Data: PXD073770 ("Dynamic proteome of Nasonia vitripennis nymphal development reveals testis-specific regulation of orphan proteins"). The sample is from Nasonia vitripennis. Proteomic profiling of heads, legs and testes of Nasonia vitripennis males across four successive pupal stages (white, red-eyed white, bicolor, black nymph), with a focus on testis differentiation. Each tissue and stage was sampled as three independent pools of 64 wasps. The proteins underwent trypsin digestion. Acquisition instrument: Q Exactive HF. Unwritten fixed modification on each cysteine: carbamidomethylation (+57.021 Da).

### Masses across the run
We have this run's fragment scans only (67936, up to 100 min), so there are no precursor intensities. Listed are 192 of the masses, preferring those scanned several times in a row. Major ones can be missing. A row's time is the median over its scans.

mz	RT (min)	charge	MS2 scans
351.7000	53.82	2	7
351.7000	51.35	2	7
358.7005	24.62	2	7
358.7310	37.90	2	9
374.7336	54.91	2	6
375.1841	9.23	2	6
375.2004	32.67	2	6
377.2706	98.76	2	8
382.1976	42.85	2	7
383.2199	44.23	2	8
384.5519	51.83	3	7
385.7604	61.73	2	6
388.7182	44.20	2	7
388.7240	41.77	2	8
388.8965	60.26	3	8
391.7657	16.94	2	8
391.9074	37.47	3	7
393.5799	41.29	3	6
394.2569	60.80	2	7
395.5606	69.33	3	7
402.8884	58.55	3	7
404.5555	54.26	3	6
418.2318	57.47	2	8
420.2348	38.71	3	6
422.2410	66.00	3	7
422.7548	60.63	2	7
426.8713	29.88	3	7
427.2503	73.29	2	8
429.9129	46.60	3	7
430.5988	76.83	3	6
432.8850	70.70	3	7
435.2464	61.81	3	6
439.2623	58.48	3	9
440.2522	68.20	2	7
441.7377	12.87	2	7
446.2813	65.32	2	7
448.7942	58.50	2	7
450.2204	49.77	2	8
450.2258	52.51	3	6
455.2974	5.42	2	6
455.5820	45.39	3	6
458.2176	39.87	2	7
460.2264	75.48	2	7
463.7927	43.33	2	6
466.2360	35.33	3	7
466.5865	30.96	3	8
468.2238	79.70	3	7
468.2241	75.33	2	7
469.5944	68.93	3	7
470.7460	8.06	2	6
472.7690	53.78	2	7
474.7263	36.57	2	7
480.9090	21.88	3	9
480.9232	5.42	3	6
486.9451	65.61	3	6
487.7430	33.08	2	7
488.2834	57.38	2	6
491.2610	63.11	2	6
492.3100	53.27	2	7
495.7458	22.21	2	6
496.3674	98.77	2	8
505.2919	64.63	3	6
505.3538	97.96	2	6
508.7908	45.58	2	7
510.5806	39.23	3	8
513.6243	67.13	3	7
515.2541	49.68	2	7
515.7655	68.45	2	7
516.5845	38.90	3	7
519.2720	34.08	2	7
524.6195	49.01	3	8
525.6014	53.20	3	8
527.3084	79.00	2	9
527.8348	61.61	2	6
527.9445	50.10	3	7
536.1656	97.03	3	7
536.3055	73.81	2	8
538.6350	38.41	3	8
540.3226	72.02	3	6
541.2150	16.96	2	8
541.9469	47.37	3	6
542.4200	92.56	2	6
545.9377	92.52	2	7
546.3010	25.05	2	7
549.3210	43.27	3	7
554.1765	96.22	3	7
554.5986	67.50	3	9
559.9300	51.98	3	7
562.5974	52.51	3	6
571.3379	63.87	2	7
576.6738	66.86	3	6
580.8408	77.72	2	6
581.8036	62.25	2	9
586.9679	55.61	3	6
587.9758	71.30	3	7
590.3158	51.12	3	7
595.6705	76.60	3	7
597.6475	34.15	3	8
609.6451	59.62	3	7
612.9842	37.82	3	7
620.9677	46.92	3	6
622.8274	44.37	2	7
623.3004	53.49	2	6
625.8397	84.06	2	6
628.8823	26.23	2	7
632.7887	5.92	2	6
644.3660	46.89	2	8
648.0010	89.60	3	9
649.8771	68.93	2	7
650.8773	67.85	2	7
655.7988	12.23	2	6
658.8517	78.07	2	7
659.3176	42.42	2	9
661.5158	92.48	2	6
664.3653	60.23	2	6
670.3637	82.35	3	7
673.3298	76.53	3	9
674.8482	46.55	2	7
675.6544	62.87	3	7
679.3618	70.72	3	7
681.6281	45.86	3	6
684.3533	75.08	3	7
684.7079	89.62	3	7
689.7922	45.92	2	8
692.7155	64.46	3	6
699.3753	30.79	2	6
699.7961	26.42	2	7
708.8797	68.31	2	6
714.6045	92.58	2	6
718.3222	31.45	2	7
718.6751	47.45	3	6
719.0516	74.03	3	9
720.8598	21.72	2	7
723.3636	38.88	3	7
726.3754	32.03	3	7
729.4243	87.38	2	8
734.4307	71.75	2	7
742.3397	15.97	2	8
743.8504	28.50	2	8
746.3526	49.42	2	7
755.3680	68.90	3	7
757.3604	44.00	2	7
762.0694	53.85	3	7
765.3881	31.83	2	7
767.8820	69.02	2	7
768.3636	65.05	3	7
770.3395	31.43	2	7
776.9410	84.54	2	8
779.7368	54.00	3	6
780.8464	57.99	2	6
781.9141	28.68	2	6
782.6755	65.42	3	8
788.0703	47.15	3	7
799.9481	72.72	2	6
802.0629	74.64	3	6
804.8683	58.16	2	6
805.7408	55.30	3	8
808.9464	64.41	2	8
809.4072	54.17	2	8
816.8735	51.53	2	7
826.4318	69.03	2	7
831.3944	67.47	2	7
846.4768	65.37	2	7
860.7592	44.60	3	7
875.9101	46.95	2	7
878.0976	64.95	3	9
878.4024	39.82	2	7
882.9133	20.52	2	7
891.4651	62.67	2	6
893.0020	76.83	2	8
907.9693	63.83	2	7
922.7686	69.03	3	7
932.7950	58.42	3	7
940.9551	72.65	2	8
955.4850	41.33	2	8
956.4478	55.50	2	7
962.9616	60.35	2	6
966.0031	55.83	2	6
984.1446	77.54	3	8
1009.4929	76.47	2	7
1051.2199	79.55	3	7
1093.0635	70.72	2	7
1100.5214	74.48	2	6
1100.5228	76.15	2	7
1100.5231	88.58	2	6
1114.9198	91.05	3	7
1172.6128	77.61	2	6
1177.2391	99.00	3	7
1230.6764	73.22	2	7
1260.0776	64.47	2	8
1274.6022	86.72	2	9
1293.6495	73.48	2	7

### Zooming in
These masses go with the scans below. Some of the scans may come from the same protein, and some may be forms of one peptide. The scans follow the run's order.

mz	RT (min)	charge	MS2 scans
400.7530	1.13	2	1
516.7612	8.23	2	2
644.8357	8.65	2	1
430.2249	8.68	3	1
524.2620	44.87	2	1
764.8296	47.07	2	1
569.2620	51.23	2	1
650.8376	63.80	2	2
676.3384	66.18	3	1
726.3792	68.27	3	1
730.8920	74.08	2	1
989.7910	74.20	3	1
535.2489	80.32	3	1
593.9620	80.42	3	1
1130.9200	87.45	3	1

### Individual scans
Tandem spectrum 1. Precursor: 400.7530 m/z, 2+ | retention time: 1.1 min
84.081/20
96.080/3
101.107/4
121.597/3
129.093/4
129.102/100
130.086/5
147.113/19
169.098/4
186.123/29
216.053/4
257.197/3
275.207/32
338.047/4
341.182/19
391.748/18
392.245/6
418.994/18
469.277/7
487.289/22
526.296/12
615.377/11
Marked peaks: imm(K-NH3) 84.081 | imm(K) 101.107 | y1-H2O+ 129.102 | y1-NH3+ 130.086 | y1+ 147.113 | b2-NH3+ 169.098 | b2+ 186.123 | y2-H2O+ 257.197 | y2+ 275.207 | int. KPD 341.182 | precursor-H2O++ 391.748 | y4-H2O+ 469.277 | y4+ 487.289 | b5+ 526.296 | y5+ 615.377
Interpretation: GKKPDKK
Estimated confidence: 98%
From: Chromo domain-containing protein (A0A7M7G1I4)

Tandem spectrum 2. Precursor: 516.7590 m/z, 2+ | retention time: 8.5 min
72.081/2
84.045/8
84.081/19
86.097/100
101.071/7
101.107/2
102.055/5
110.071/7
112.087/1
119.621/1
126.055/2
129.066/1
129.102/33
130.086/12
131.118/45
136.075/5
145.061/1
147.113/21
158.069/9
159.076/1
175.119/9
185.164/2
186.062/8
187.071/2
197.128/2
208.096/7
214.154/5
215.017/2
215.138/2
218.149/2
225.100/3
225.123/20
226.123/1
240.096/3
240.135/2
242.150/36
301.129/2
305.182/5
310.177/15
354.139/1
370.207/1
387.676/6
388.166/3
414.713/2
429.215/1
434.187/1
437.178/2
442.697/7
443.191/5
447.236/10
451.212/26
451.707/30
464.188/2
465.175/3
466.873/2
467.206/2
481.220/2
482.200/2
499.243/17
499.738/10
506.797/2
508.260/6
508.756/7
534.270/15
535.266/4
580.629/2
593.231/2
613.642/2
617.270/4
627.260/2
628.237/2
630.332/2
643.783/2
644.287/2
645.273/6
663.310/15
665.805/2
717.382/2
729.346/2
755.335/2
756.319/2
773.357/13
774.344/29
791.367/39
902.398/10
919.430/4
Marked peaks: imm(E-H2O) 84.045 | imm(K-NH3) 84.081 | imm(L/I) 86.097 | imm(Q) 101.071 | imm(K) 101.107 | imm(E) 102.055 | imm(H) 110.071 | y1-H2O+ 129.102 | y1-NH3+ 130.086 | imm(Y) 136.075 | y1+ 147.113 | a2+ 214.154 | int. SH 225.100 | b2-NH3+ 225.123 | b2+ 242.150 | int. HY 301.129 | y2+ 310.177 | int. ESH 354.139 | b3+ 370.207 | y6-NH3++ 387.676 | y3+ 447.236 | y7-H2O++ 451.212 | y7-NH3++ 451.707 | int. QESH 482.200 | b4+ 499.243 | y4+ 534.270 | y5+ 663.310 | y6-H2O+ 773.357 | y6-NH3+ 774.344 | y6+ 791.367 | y7-NH3+ 902.398 | y7+ 919.430
Interpretation: LQQESHYK
Estimated confidence: 99%
From: alpha-glucosidase (100120865, A0A7M7G9H4)

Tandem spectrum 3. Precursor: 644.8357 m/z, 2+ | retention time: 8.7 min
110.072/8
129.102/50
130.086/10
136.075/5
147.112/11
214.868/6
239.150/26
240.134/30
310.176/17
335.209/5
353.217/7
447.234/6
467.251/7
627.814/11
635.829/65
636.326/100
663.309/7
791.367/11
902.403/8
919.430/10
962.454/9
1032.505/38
Compared with scan 2, the neutral mass is about 256.15 Da heavier. Recurring here: scan 2's y1+, y2+, y3+, y5+, y6+ and y7+.
Marked peaks: imm(H) 110.072 | y1-H2O+ 129.102 | y1-NH3+ 130.086 | imm(Y) 136.075 | y1+ 147.112 | b2-H2O+ 239.150 | b2-NH3+ 240.134 | y2+ 310.176 | b3-NH3+ 353.217 | y3+ 447.234 | precursor-H2O++ 635.829 | precursor-NH3++ 636.326 | y5+ 663.309 | y6+ 791.367 | y7-NH3+ 902.403 | y7+ 919.430 | y8+ 1032.505
Interpretation: QKLQQESHYK
Estimated confidence: 99%
From: alpha-glucosidase (100120865, A0A7M7G9H4)

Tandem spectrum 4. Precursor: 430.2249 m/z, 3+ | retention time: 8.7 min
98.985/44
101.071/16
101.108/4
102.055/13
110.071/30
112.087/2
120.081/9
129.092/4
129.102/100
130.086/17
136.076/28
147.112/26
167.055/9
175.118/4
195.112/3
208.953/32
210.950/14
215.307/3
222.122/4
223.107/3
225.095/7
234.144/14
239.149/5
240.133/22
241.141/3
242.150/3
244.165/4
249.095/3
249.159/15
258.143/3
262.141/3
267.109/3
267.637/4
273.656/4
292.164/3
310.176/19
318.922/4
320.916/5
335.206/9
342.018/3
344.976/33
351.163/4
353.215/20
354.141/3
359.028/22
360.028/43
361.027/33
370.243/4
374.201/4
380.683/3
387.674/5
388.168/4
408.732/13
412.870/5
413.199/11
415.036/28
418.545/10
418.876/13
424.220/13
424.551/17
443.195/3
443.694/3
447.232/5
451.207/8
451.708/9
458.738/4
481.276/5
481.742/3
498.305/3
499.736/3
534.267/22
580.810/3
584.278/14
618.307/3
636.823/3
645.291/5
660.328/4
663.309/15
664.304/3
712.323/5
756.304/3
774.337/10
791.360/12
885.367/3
The same neutral mass as scan 3, in a different charge state and at about the same time. Recurring here: that scan's y1+, y2+, y3+, y5+ and y6+.
Marked peaks: a1+ 101.071 | imm(K) 101.108 | imm(E) 102.055 | imm(H) 110.071 | b2-H2O++ 120.081 | y1-H2O+ 129.102 | y1-NH3+ 130.086 | imm(Y) 136.076 | y1+ 147.112 | b2-H2O+ 239.149 | b2-NH3+ 240.133 | b4-NH3++ 241.141 | y4++ 267.637 | y2-H2O+ 292.164 | y2+ 310.176 | b3-NH3+ 353.215 | int. ESH 354.141 | b3+ 370.243 | y6-NH3++ 387.674 | precursor-H2O+++ 424.220 | precursor-NH3+++ 424.551 | y3+ 447.232 | y7-H2O++ 451.207 | y7-NH3++ 451.708 | b4-NH3+ 481.276 | b8-NH3++ 481.742 | b4+ 498.305 | y4+ 534.267 | y9++ 580.810 | y5-H2O+ 645.291 | y5+ 663.309 | y6-NH3+ 774.337 | y6+ 791.360
Interpretation: QKLQQESHYK
Estimated confidence: 99%
From: alpha-glucosidase (100120865, A0A7M7G9H4)

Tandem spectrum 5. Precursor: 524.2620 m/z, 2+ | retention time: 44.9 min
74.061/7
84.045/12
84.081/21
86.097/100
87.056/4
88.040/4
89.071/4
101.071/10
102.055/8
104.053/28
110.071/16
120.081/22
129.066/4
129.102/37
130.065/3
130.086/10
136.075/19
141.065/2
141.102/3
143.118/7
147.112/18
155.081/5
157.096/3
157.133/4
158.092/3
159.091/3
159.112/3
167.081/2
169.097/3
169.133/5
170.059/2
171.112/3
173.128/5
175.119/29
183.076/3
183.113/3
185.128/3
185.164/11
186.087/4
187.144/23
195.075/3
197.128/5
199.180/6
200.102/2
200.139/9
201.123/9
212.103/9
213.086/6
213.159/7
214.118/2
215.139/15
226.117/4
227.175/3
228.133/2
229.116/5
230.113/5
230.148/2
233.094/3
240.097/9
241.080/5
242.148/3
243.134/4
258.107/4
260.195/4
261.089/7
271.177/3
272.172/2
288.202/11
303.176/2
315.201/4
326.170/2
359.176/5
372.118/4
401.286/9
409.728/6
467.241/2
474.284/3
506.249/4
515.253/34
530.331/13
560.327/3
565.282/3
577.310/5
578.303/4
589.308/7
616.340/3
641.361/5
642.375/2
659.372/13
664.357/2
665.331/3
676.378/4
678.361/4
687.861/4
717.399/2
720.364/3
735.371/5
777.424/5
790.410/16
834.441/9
Marked peaks: imm(E-H2O) 84.045 | imm(L/I) 86.097 | a1+ 101.071 | imm(E) 102.055 | imm(M) 104.053 | y1-NH3+ 158.092 | y1+ 175.119 | a2+ 230.113 | b2-H2O+ 240.097 | b2-NH3+ 241.080 | b2+ 258.107 | y2-NH3+ 271.177 | y2+ 288.202 | b3-NH3+ 372.118 | y3+ 401.286 | precursor-H2O++ 515.253 | y4+ 530.331 | y5-H2O+ 641.361 | y5+ 659.372 | y6+ 790.410
Interpretation: QEMEEILR
Estimated confidence: 99%
From: alpha-glucosidase (100120865, A0A7M7G9H4)

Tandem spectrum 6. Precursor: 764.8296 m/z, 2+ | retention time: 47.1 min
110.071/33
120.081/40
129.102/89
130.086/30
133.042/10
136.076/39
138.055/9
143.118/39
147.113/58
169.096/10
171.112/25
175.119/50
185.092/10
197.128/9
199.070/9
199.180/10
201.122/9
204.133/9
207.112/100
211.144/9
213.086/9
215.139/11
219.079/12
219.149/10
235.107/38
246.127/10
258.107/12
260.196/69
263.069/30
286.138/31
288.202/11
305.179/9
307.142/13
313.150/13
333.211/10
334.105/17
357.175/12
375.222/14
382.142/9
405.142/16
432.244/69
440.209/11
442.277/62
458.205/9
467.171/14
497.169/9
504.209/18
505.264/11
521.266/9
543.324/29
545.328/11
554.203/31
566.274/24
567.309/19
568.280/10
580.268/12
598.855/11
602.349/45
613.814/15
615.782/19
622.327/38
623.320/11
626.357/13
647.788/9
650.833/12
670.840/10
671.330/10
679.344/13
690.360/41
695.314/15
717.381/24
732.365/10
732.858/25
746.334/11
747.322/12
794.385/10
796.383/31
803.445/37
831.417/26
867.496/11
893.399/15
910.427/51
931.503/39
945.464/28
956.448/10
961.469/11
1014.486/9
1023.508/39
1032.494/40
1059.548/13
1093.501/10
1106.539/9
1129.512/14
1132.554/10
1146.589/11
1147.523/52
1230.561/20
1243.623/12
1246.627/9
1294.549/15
Marked peaks: imm(F) 120.081 | y1-H2O+ 129.102 | y1-NH3+ 130.086 | y1+ 147.113 | a2+ 207.112 | b2+ 235.107 | y2+ 260.196 | y3+ 375.222 | b3+ 382.142 | y4+ 432.244 | b4+ 497.169 | y5+ 545.328 | y6+ 602.349 | y7+ 717.381 | y8+ 831.417 | y9+ 945.464 | y10-H2O+ 1014.486 | y10+ 1032.494 | y11-H2O+ 1129.512 | y11+ 1147.523 | y12-CH4SO+ 1230.561 | y12+ 1294.549
Interpretation: SFM(ox)DSNNDGIGDLK
Estimated confidence: 99%
From: alpha-glucosidase (100120865, A0A7M7G9H4)
Likely interfering peptide: VADAM(ox)INGGDSFSVK, charge 2, m/z 763.86; its peaks: b2+ 171.112 | b3+ 286.138 | y3+ 333.211 | b4+ 357.175 | b5+ 504.209 | y5+ 567.309 | y8+ 796.383 | y9+ 910.427 | y10+ 1023.508

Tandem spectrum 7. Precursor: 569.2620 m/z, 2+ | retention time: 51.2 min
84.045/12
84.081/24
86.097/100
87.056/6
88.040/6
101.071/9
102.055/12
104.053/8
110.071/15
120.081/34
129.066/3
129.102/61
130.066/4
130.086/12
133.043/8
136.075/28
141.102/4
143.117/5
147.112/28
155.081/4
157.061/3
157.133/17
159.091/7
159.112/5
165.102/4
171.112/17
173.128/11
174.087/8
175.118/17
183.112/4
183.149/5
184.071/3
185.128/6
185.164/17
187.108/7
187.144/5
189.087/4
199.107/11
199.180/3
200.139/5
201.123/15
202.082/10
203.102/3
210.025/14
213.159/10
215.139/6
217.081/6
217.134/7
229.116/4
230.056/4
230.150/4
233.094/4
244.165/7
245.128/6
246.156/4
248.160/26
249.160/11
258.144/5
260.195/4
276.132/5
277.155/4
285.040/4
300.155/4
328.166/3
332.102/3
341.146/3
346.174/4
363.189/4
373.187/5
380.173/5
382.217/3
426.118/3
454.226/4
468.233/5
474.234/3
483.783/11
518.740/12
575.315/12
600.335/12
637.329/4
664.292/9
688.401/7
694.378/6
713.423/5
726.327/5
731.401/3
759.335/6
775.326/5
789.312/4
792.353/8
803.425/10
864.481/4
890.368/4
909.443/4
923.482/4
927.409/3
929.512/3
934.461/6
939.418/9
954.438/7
Marked peaks: imm(Q-NH3) 84.045 | imm(K-NH3) 84.081 | imm(D) 88.040 | imm(Q) 101.071 | imm(F) 120.081 | y1-H2O+ 129.102 | y1-NH3+ 130.086 | y1+ 147.112 | imm(W) 159.091 | a2+ 171.112 | b2+ 199.107 | y2-H2O+ 230.150 | y2+ 248.160 | b3-H2O+ 328.166 | b3+ 346.174 | y3+ 363.189 | int. PFQ 373.187 | b4+ 474.234 | y8++ 518.740 | y5+ 664.292 | y6+ 792.353 | b7+ 890.368 | y7+ 939.418
Interpretation: TPFQWDDTK
Estimated confidence: 99%
From: alpha-glucosidase (100120865, A0A7M7G9H4)
Likely interfering peptide: NSMDISALER, charge 2, m/z 568.27; its peaks: y1+ 175.118 | b2+ 202.082 | y5+ 575.315 | y6+ 688.401 | y7+ 803.425 | y8+ 934.461

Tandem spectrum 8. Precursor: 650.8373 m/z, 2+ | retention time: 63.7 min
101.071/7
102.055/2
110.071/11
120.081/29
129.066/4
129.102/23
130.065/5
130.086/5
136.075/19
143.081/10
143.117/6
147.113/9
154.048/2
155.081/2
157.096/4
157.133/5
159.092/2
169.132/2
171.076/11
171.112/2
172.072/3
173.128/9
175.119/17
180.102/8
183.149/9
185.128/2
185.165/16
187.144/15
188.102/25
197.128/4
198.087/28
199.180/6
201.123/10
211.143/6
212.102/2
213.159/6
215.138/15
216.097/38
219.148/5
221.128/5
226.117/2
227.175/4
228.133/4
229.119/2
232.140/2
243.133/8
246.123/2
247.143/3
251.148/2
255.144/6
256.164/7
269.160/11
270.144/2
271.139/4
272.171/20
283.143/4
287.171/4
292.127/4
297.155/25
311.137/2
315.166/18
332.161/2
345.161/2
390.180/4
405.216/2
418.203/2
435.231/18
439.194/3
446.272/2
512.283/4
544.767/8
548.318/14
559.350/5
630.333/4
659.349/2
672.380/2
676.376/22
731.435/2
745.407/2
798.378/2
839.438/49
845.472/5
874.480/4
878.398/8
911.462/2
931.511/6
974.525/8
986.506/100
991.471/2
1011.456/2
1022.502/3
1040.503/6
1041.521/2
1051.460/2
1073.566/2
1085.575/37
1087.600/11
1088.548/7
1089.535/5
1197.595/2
Marked peaks: imm(Q) 101.071 | imm(F) 120.081 | imm(Y) 136.075 | int. TV-CO 173.128 | y1+ 175.119 | a2+ 188.102 | b2-H2O+ 198.087 | int. TV 201.123 | b2+ 216.097 | int. VF-CO 219.148 | int. VF 247.143 | y2-NH3+ 255.144 | y2+ 272.171 | int. FY-CO 283.143 | a3+ 287.171 | int. YQ 292.127 | b3-H2O+ 297.155 | int. FY 311.137 | b3+ 315.166 | y3-NH3+ 418.203 | y3+ 435.231 | int. FYQ 439.194 | y4+ 548.318 | y5-NH3+ 659.349 | y5+ 676.376 | y6+ 839.438 | y7+ 986.506 | y8+ 1085.575
Interpretation: NTVFYQIYPR
Estimated confidence: 99%
From: alpha-glucosidase (100120865, A0A7M7G9H4)

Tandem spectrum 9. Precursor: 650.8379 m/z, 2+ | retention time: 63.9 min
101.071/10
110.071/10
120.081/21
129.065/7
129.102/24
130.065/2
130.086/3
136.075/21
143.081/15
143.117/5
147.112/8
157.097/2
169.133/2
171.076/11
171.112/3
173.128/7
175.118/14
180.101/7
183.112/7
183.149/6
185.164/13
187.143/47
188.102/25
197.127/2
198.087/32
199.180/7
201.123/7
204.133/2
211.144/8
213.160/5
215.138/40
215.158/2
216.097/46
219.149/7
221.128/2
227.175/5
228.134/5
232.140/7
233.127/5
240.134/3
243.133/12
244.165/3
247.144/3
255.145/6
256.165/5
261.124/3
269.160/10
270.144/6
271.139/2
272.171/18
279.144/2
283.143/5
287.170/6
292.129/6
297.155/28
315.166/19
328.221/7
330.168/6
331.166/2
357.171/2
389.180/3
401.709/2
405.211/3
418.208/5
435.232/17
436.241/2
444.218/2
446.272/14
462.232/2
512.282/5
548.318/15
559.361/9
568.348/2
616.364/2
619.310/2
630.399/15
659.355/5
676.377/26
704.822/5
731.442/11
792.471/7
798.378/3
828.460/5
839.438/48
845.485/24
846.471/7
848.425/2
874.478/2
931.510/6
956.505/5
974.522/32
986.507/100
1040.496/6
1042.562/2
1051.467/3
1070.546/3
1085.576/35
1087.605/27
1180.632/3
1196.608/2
The same precursor as scan 8 and at about the same time. Shared peaks include scan 8's y1+, y2+, y3+, y4+, y5+, y6+, y7+ and y8+.
Marked peaks: imm(Q) 101.071 | imm(F) 120.081 | imm(Y) 136.075 | int. TV-CO 173.128 | y1+ 175.118 | int. TV-H2O 183.112 | a2+ 188.102 | b2-H2O+ 198.087 | int. TV 201.123 | b2+ 216.097 | int. VF-CO 219.149 | int. YP-CO 233.127 | int. VF 247.144 | y2-NH3+ 255.145 | int. YP 261.124 | y2+ 272.171 | a3+ 287.170 | int. YQ 292.129 | b3-H2O+ 297.155 | b3+ 315.166 | int. YQI 405.211 | y3-NH3+ 418.208 | y3+ 435.232 | b4-H2O+ 444.218 | b4+ 462.232 | y4+ 548.318 | y5-NH3+ 659.355 | y5+ 676.377 | y6+ 839.438 | b7-H2O+ 848.425 | y7+ 986.507 | y8+ 1085.576
Interpretation: NTVFYQIYPR
Estimated confidence: 99%
From: alpha-glucosidase (100120865, A0A7M7G9H4)

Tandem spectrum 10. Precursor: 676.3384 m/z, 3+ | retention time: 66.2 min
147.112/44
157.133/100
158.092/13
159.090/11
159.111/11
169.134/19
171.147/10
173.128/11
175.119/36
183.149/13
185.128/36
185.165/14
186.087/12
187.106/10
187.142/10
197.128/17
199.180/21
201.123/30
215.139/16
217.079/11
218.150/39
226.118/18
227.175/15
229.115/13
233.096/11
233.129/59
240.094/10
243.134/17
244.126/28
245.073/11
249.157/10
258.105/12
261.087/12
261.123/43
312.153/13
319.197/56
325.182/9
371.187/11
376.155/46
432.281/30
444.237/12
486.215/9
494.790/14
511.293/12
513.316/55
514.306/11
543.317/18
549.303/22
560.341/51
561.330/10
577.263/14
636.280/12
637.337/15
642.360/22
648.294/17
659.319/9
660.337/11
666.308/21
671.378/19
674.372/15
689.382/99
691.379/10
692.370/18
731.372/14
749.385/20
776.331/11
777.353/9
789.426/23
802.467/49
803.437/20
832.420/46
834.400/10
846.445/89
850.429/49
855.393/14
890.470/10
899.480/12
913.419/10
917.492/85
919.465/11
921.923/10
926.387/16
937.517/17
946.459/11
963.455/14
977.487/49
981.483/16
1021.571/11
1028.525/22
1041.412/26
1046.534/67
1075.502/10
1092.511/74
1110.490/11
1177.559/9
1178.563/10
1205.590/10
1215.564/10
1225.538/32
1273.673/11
Marked peaks: y1+ 147.112 | a2+ 157.133 | b2+ 185.128 | int. LT-CO 187.142 | int. LT-H2O 197.128 | y2-NH3+ 201.123 | int. LT 215.139 | y2+ 218.150 | int. TM 233.096 | int. LE 243.134 | y3+ 319.197 | y4+ 432.281 | int. DLEQ 486.215 | y5-NH3+ 543.317 | y5+ 560.341 | y12-H2O++ 659.319 | y6-H2O+ 671.378 | y6+ 689.382 | b7-H2O+ 731.372 | b7+ 749.385 | y7+ 802.467 | b8-H2O+ 832.420 | b8+ 850.429 | y8-H2O+ 899.480 | y8+ 917.492 | b9-H2O+ 963.455 | y9-H2O+ 1028.525 | y9+ 1046.534 | b10-H2O+ 1092.511 | b11+ 1225.538
Interpretation: AIDKTYGTMEDLEQLTAK
Estimated confidence: 99%
From: alpha-glucosidase (100120865, A0A7M7G9H4)

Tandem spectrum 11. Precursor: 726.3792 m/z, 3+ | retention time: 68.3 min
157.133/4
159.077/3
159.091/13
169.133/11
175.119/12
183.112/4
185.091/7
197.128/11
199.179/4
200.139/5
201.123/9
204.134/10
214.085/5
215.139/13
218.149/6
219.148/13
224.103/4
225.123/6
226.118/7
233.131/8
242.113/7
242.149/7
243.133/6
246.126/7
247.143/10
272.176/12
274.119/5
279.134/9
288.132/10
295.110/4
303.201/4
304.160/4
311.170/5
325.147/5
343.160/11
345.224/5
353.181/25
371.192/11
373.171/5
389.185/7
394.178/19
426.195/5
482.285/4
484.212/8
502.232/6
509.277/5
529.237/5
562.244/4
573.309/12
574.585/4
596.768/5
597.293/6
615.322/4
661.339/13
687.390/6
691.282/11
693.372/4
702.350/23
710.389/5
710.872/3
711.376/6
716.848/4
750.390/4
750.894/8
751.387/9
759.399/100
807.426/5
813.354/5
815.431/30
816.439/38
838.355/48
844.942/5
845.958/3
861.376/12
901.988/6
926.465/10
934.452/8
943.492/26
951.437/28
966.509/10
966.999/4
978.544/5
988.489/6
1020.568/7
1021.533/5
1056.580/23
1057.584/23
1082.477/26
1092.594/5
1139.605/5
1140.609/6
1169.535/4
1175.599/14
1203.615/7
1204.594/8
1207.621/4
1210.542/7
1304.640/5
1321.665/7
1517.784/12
Marked peaks: b2+ 159.077 | imm(W) 159.091 | y2-H2O+ 200.139 | y2-NH3+ 201.123 | y2+ 218.149 | b3-H2O+ 242.113 | int. PVN 311.170 | b4-H2O+ 343.160 | int. PVND 426.195 | b5-H2O+ 529.237 | y11++ 661.339 | y6+ 687.390 | y12-NH3++ 702.350 | y12++ 710.872 | y13-H2O++ 750.390 | y13-NH3++ 750.894 | y13++ 759.399 | y14-NH3++ 807.426 | y8+ 978.544 | y9+ 1092.594 | y10+ 1207.621 | y11-NH3+ 1304.640 | y11+ 1321.665 | y13+ 1517.784
Interpretation: ASTTWLPVNDNYKELNLAK
Estimated confidence: 99%
From: alpha-glucosidase (100120865, A0A7M7G9H4)
Likely interfering peptide: VFM(ox)LQLENNGLR, charge 2, m/z 725.38; its peaks: y1+ 175.119 | b2+ 247.143 | y3+ 345.224 | b3+ 394.178 | y5+ 573.309 | y7+ 815.431 | y8+ 943.492

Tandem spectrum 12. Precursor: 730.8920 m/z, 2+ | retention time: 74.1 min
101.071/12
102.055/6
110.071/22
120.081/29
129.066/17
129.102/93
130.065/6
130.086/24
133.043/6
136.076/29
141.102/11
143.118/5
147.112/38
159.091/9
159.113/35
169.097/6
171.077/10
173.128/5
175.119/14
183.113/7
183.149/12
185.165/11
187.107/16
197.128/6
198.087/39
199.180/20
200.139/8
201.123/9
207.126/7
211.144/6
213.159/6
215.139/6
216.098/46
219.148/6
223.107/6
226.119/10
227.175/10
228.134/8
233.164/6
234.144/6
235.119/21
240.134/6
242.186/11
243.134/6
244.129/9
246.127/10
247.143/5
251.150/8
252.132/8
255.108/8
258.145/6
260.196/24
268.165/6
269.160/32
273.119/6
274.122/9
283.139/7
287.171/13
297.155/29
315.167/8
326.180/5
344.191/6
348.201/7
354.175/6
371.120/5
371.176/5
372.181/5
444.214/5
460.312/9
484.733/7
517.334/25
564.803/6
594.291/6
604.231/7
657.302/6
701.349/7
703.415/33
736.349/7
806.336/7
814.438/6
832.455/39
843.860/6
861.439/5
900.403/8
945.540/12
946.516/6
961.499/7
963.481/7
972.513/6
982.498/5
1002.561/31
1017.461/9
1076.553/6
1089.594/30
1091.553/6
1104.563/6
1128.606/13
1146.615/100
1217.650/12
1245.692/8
Marked peaks: a2+ 101.071 | imm(E) 102.055 | b2+ 129.066 | y1-H2O+ 129.102 | y1-NH3+ 130.086 | y1+ 147.112 | imm(W) 159.091 | int. SV-CO 159.113 | int. SV-H2O 169.097 | int. SI-CO 173.128 | int. SI-H2O 183.113 | int. SV 187.107 | b3-H2O+ 198.087 | int. II-CO 199.180 | int. SI 201.123 | int. IE-CO 215.139 | b3+ 216.098 | int. SVG-H2O 226.119 | int. II 227.175 | int. ASV-H2O 240.134 | y2-H2O+ 242.186 | int. IE 243.134 | int. SVG 244.129 | int. ASV 258.145 | y2+ 260.196 | a4+ 287.171 | b4-H2O+ 297.155 | b4+ 315.167 | b5-H2O+ 354.175 | y4+ 460.312 | y5+ 517.334 | y11-H2O++ 564.803 | y6+ 703.415 | y7-H2O+ 814.438 | y7+ 832.455 | y8+ 945.540 | y9+ 1002.561 | y10+ 1089.594 | y11-H2O+ 1128.606 | y11+ 1146.615 | y12+ 1245.692
Interpretation: GASVGSGIEWGSIIK
Estimated confidence: 99%
From: alpha-glucosidase (100120865, A0A7M7G9H4)

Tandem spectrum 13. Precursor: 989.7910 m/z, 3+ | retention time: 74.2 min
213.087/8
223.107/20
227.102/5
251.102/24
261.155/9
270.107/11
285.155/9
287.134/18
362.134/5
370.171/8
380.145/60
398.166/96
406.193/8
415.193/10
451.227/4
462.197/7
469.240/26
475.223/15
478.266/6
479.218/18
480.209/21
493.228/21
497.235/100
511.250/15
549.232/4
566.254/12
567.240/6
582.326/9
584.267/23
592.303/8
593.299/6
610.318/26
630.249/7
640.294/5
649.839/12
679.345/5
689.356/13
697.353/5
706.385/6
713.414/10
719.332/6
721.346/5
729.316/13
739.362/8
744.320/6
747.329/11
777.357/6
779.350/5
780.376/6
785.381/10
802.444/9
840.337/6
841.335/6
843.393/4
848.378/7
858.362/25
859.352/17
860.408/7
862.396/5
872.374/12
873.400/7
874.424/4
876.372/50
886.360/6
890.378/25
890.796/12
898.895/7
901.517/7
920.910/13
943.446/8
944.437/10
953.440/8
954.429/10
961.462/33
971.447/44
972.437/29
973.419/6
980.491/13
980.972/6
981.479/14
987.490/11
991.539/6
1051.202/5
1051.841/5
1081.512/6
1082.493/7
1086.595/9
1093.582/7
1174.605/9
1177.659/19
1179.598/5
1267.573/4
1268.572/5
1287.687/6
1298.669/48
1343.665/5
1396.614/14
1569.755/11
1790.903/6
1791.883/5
Marked peaks: y2+ 261.155 | y6+ 713.414 | y13++ 785.381 | b15++ 876.372 | y8+ 987.490 | b11+ 1267.573 | b11+ iso1 1268.572 | y11+ 1343.665 | b12+ 1396.614 | y13+ 1569.755
Interpretation: WKGFSATSDTWEPEENLNCPELINK selected as M+2
Estimated confidence: 70%
From: Chromo domain-containing protein (A0A7M7G1I4), if the peptide is right

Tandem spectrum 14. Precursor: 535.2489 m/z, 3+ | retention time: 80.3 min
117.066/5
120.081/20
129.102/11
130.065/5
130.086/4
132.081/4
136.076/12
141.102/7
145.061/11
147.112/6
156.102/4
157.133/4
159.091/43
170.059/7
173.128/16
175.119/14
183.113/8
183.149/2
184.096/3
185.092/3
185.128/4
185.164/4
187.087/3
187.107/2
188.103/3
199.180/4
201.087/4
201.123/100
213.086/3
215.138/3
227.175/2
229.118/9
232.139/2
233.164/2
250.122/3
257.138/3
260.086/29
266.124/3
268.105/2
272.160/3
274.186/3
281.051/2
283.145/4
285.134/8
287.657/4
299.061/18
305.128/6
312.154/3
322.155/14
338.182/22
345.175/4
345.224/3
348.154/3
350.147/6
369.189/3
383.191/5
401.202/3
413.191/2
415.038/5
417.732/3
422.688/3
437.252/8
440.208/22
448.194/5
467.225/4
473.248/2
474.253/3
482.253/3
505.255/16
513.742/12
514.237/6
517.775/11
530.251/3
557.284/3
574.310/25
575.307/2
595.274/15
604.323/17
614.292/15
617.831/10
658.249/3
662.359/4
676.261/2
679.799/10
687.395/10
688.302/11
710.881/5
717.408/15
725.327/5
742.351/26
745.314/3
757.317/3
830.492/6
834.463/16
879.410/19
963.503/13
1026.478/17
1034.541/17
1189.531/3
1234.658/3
Marked peaks: imm(F) 120.081 | imm(Y) 136.076 | imm(W) 159.091 | y1+ 175.119 | a2+ 201.123 | b2+ 229.118 | int. FH-CO 257.138 | int. HQ 266.124 | int. FH 285.134 | int. WY-CO 322.155 | y2+ 338.182 | int. WY 350.147 | int. FHQ 413.191 | b6-H2O++ 422.688 | y6++ 440.208 | int. YFH 448.194 | y3+ 467.225 | y7++ 513.742 | y8++ 595.274 | y4+ 614.292 | y9-NH3++ 679.799 | b5+ 725.327 | y5+ 742.351 | y6+ 879.410 | y7+ 1026.478 | y8+ 1189.531
Interpretation: DLWYFHQFEYR
Estimated confidence: 99%
From: alpha-glucosidase (100120865, A0A7M7G9H4)
Likely interfering peptide: ETVACDVLLVCIGR, charge 3, m/z 535.61; its peaks: y2+ 232.139 | y3+ 345.224 | b4+ 401.202 | y4+ 505.255 | y5+ 604.323 | b6+ 676.261 | y6+ 717.408 | y7+ 830.492

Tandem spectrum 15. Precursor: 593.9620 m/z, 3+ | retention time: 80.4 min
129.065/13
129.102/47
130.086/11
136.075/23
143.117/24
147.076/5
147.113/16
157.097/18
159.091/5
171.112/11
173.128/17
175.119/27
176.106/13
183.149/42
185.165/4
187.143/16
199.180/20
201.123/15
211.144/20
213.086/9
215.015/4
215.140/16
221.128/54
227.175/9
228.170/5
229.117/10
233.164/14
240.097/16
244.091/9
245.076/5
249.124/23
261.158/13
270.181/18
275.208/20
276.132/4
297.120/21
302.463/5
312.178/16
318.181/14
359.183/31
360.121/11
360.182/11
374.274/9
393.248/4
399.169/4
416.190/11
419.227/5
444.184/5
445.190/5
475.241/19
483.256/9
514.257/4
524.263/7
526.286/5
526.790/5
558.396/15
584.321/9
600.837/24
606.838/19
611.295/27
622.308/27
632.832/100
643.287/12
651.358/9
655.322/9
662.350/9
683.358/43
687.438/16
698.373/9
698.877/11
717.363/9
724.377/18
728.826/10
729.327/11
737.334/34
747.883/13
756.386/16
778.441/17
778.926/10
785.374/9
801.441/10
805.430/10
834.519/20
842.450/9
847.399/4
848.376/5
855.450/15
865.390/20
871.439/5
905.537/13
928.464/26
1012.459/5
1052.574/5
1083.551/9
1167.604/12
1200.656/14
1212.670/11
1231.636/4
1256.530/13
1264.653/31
Marked peaks: imm(Y) 136.075 | y1+ 175.119 | a2+ 183.149 | b2+ 211.144 | y2+ 312.178 | b4-H2O+ 393.248 | y3+ 475.241 | y4+ 622.308 | y11++ 728.826 | y11++ iso1 729.327 | y5+ 737.334 | y12++ 785.374 | y6+ 865.390 | y7+ 1012.459 | y9+ 1256.530
Interpretation: LPLSIDEFQDFYHR
Estimated confidence: 99%
From: Uncharacterized protein (100113625, A0A7M7GDS5)
Likely interfering peptide: VGLFTPDM(ox)AFEAIVKK, charge 3, m/z 594.65; its peaks: y1+ 147.113 | b2+ 157.097 | b3+ 270.181 | y2+ 275.208 | y3+ 374.274 | y5+ 558.396 | y6+ 687.438 | y8+ 905.537 | y9+ 1052.574 | y10+ 1167.604 | y11+ 1264.653

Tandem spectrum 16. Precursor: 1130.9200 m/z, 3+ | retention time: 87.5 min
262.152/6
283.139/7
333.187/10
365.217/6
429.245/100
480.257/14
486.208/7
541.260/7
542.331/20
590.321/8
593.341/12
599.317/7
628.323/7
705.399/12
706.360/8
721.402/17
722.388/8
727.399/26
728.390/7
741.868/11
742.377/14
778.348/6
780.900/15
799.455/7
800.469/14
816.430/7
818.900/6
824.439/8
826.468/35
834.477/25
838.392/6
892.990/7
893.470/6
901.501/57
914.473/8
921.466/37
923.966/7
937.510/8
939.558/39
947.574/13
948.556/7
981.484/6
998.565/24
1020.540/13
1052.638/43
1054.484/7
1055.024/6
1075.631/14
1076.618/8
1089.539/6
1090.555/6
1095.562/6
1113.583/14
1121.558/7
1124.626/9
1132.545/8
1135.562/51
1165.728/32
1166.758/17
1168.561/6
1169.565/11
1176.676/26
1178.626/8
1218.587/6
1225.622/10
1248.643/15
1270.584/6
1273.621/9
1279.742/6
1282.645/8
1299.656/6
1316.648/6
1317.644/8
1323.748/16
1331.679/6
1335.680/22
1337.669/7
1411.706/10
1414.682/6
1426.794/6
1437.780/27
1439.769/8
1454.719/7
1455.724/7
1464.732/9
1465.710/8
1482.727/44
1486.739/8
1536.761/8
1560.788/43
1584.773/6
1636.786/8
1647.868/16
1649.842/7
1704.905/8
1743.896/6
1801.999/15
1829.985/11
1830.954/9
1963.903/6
Marked peaks: int. PNA 283.139 | y4+ 429.245 | int. PQSID 541.260 | y5+ 542.331 | b6+ 628.323 | y6+ 705.399 | b7+ 727.399 | y14++ 780.900 | y7-H2O+ 816.430 | b8+ 826.468 | y8+ 921.466 | b9+ 939.558 | y9+ 1020.540 | b10+ 1052.638 | y10+ 1135.562 | b11+ 1165.728 | y21++ 1169.565 | y11+ 1248.643 | b12+ 1279.742 | y23++ 1282.645 | y12+ 1335.680 | y14+ 1560.788 | b17+ 1829.985 | y18+ 1963.903
Interpretation: KIADEAVVLLINFSNDSPQSIDVSEYLPNAK selected as M+1
Estimated confidence: 85%
Other candidates: KIADEAVVLLINFSN(deam)DSPQSIDVSEYLPNAK (confidence 10%)
Deamidation and a 13C precursor both add about 1 Da.
From: alpha-glucosidase (100120865, A0A7M7G9H4)

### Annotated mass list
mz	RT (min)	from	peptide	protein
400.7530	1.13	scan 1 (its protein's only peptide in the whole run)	GKKPDKK	Chromo domain-containing protein (A0A7M7G1I4) (rests on one peptide)
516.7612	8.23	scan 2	LQQESHYK	alpha-glucosidase (A0A7M7G9H4)
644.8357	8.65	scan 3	QKLQQESHYK	alpha-glucosidase (A0A7M7G9H4)
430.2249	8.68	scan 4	QKLQQESHYK	alpha-glucosidase (A0A7M7G9H4)
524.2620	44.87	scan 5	QEMEEILR	alpha-glucosidase (A0A7M7G9H4)
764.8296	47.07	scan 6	SFM(ox)DSNNDGIGDLK	alpha-glucosidase (A0A7M7G9H4)
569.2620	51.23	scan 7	TPFQWDDTK	alpha-glucosidase (A0A7M7G9H4)
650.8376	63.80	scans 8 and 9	NTVFYQIYPR	alpha-glucosidase (A0A7M7G9H4)
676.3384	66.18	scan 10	AIDKTYGTMEDLEQLTAK	alpha-glucosidase (A0A7M7G9H4)
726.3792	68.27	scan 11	ASTTWLPVNDNYKELNLAK	alpha-glucosidase (A0A7M7G9H4)
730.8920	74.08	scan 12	GASVGSGIEWGSIIK	alpha-glucosidase (A0A7M7G9H4)
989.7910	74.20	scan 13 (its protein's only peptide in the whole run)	WKGFSATSDTWEPEENLNCPELINK selected as M+2 (uncertain)	Chromo domain-containing protein (A0A7M7G1I4), if the peptide is right (rests on one peptide)
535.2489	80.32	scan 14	DLWYFHQFEYR	alpha-glucosidase (A0A7M7G9H4)
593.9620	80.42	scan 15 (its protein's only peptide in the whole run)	LPLSIDEFQDFYHR	Uncharacterized protein (A0A7M7GDS5) (rests on one peptide)
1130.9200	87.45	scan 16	KIADEAVVLLINFSNDSPQSIDVSEYLPNAK selected as M+1	alpha-glucosidase (A0A7M7G9H4)

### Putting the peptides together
- Scans 2, 3, 4, 5, 6, 7, 8, 9, 10, 11, 12, 14 and 16: 11 peptides of alpha-glucosidase (100120865, A0A7M7G9H4). These scans cover residues 28-51, 90-107, 177-187, 200-207, 421-429, 436-464, 500-530 and 536-550 of its 570 residues.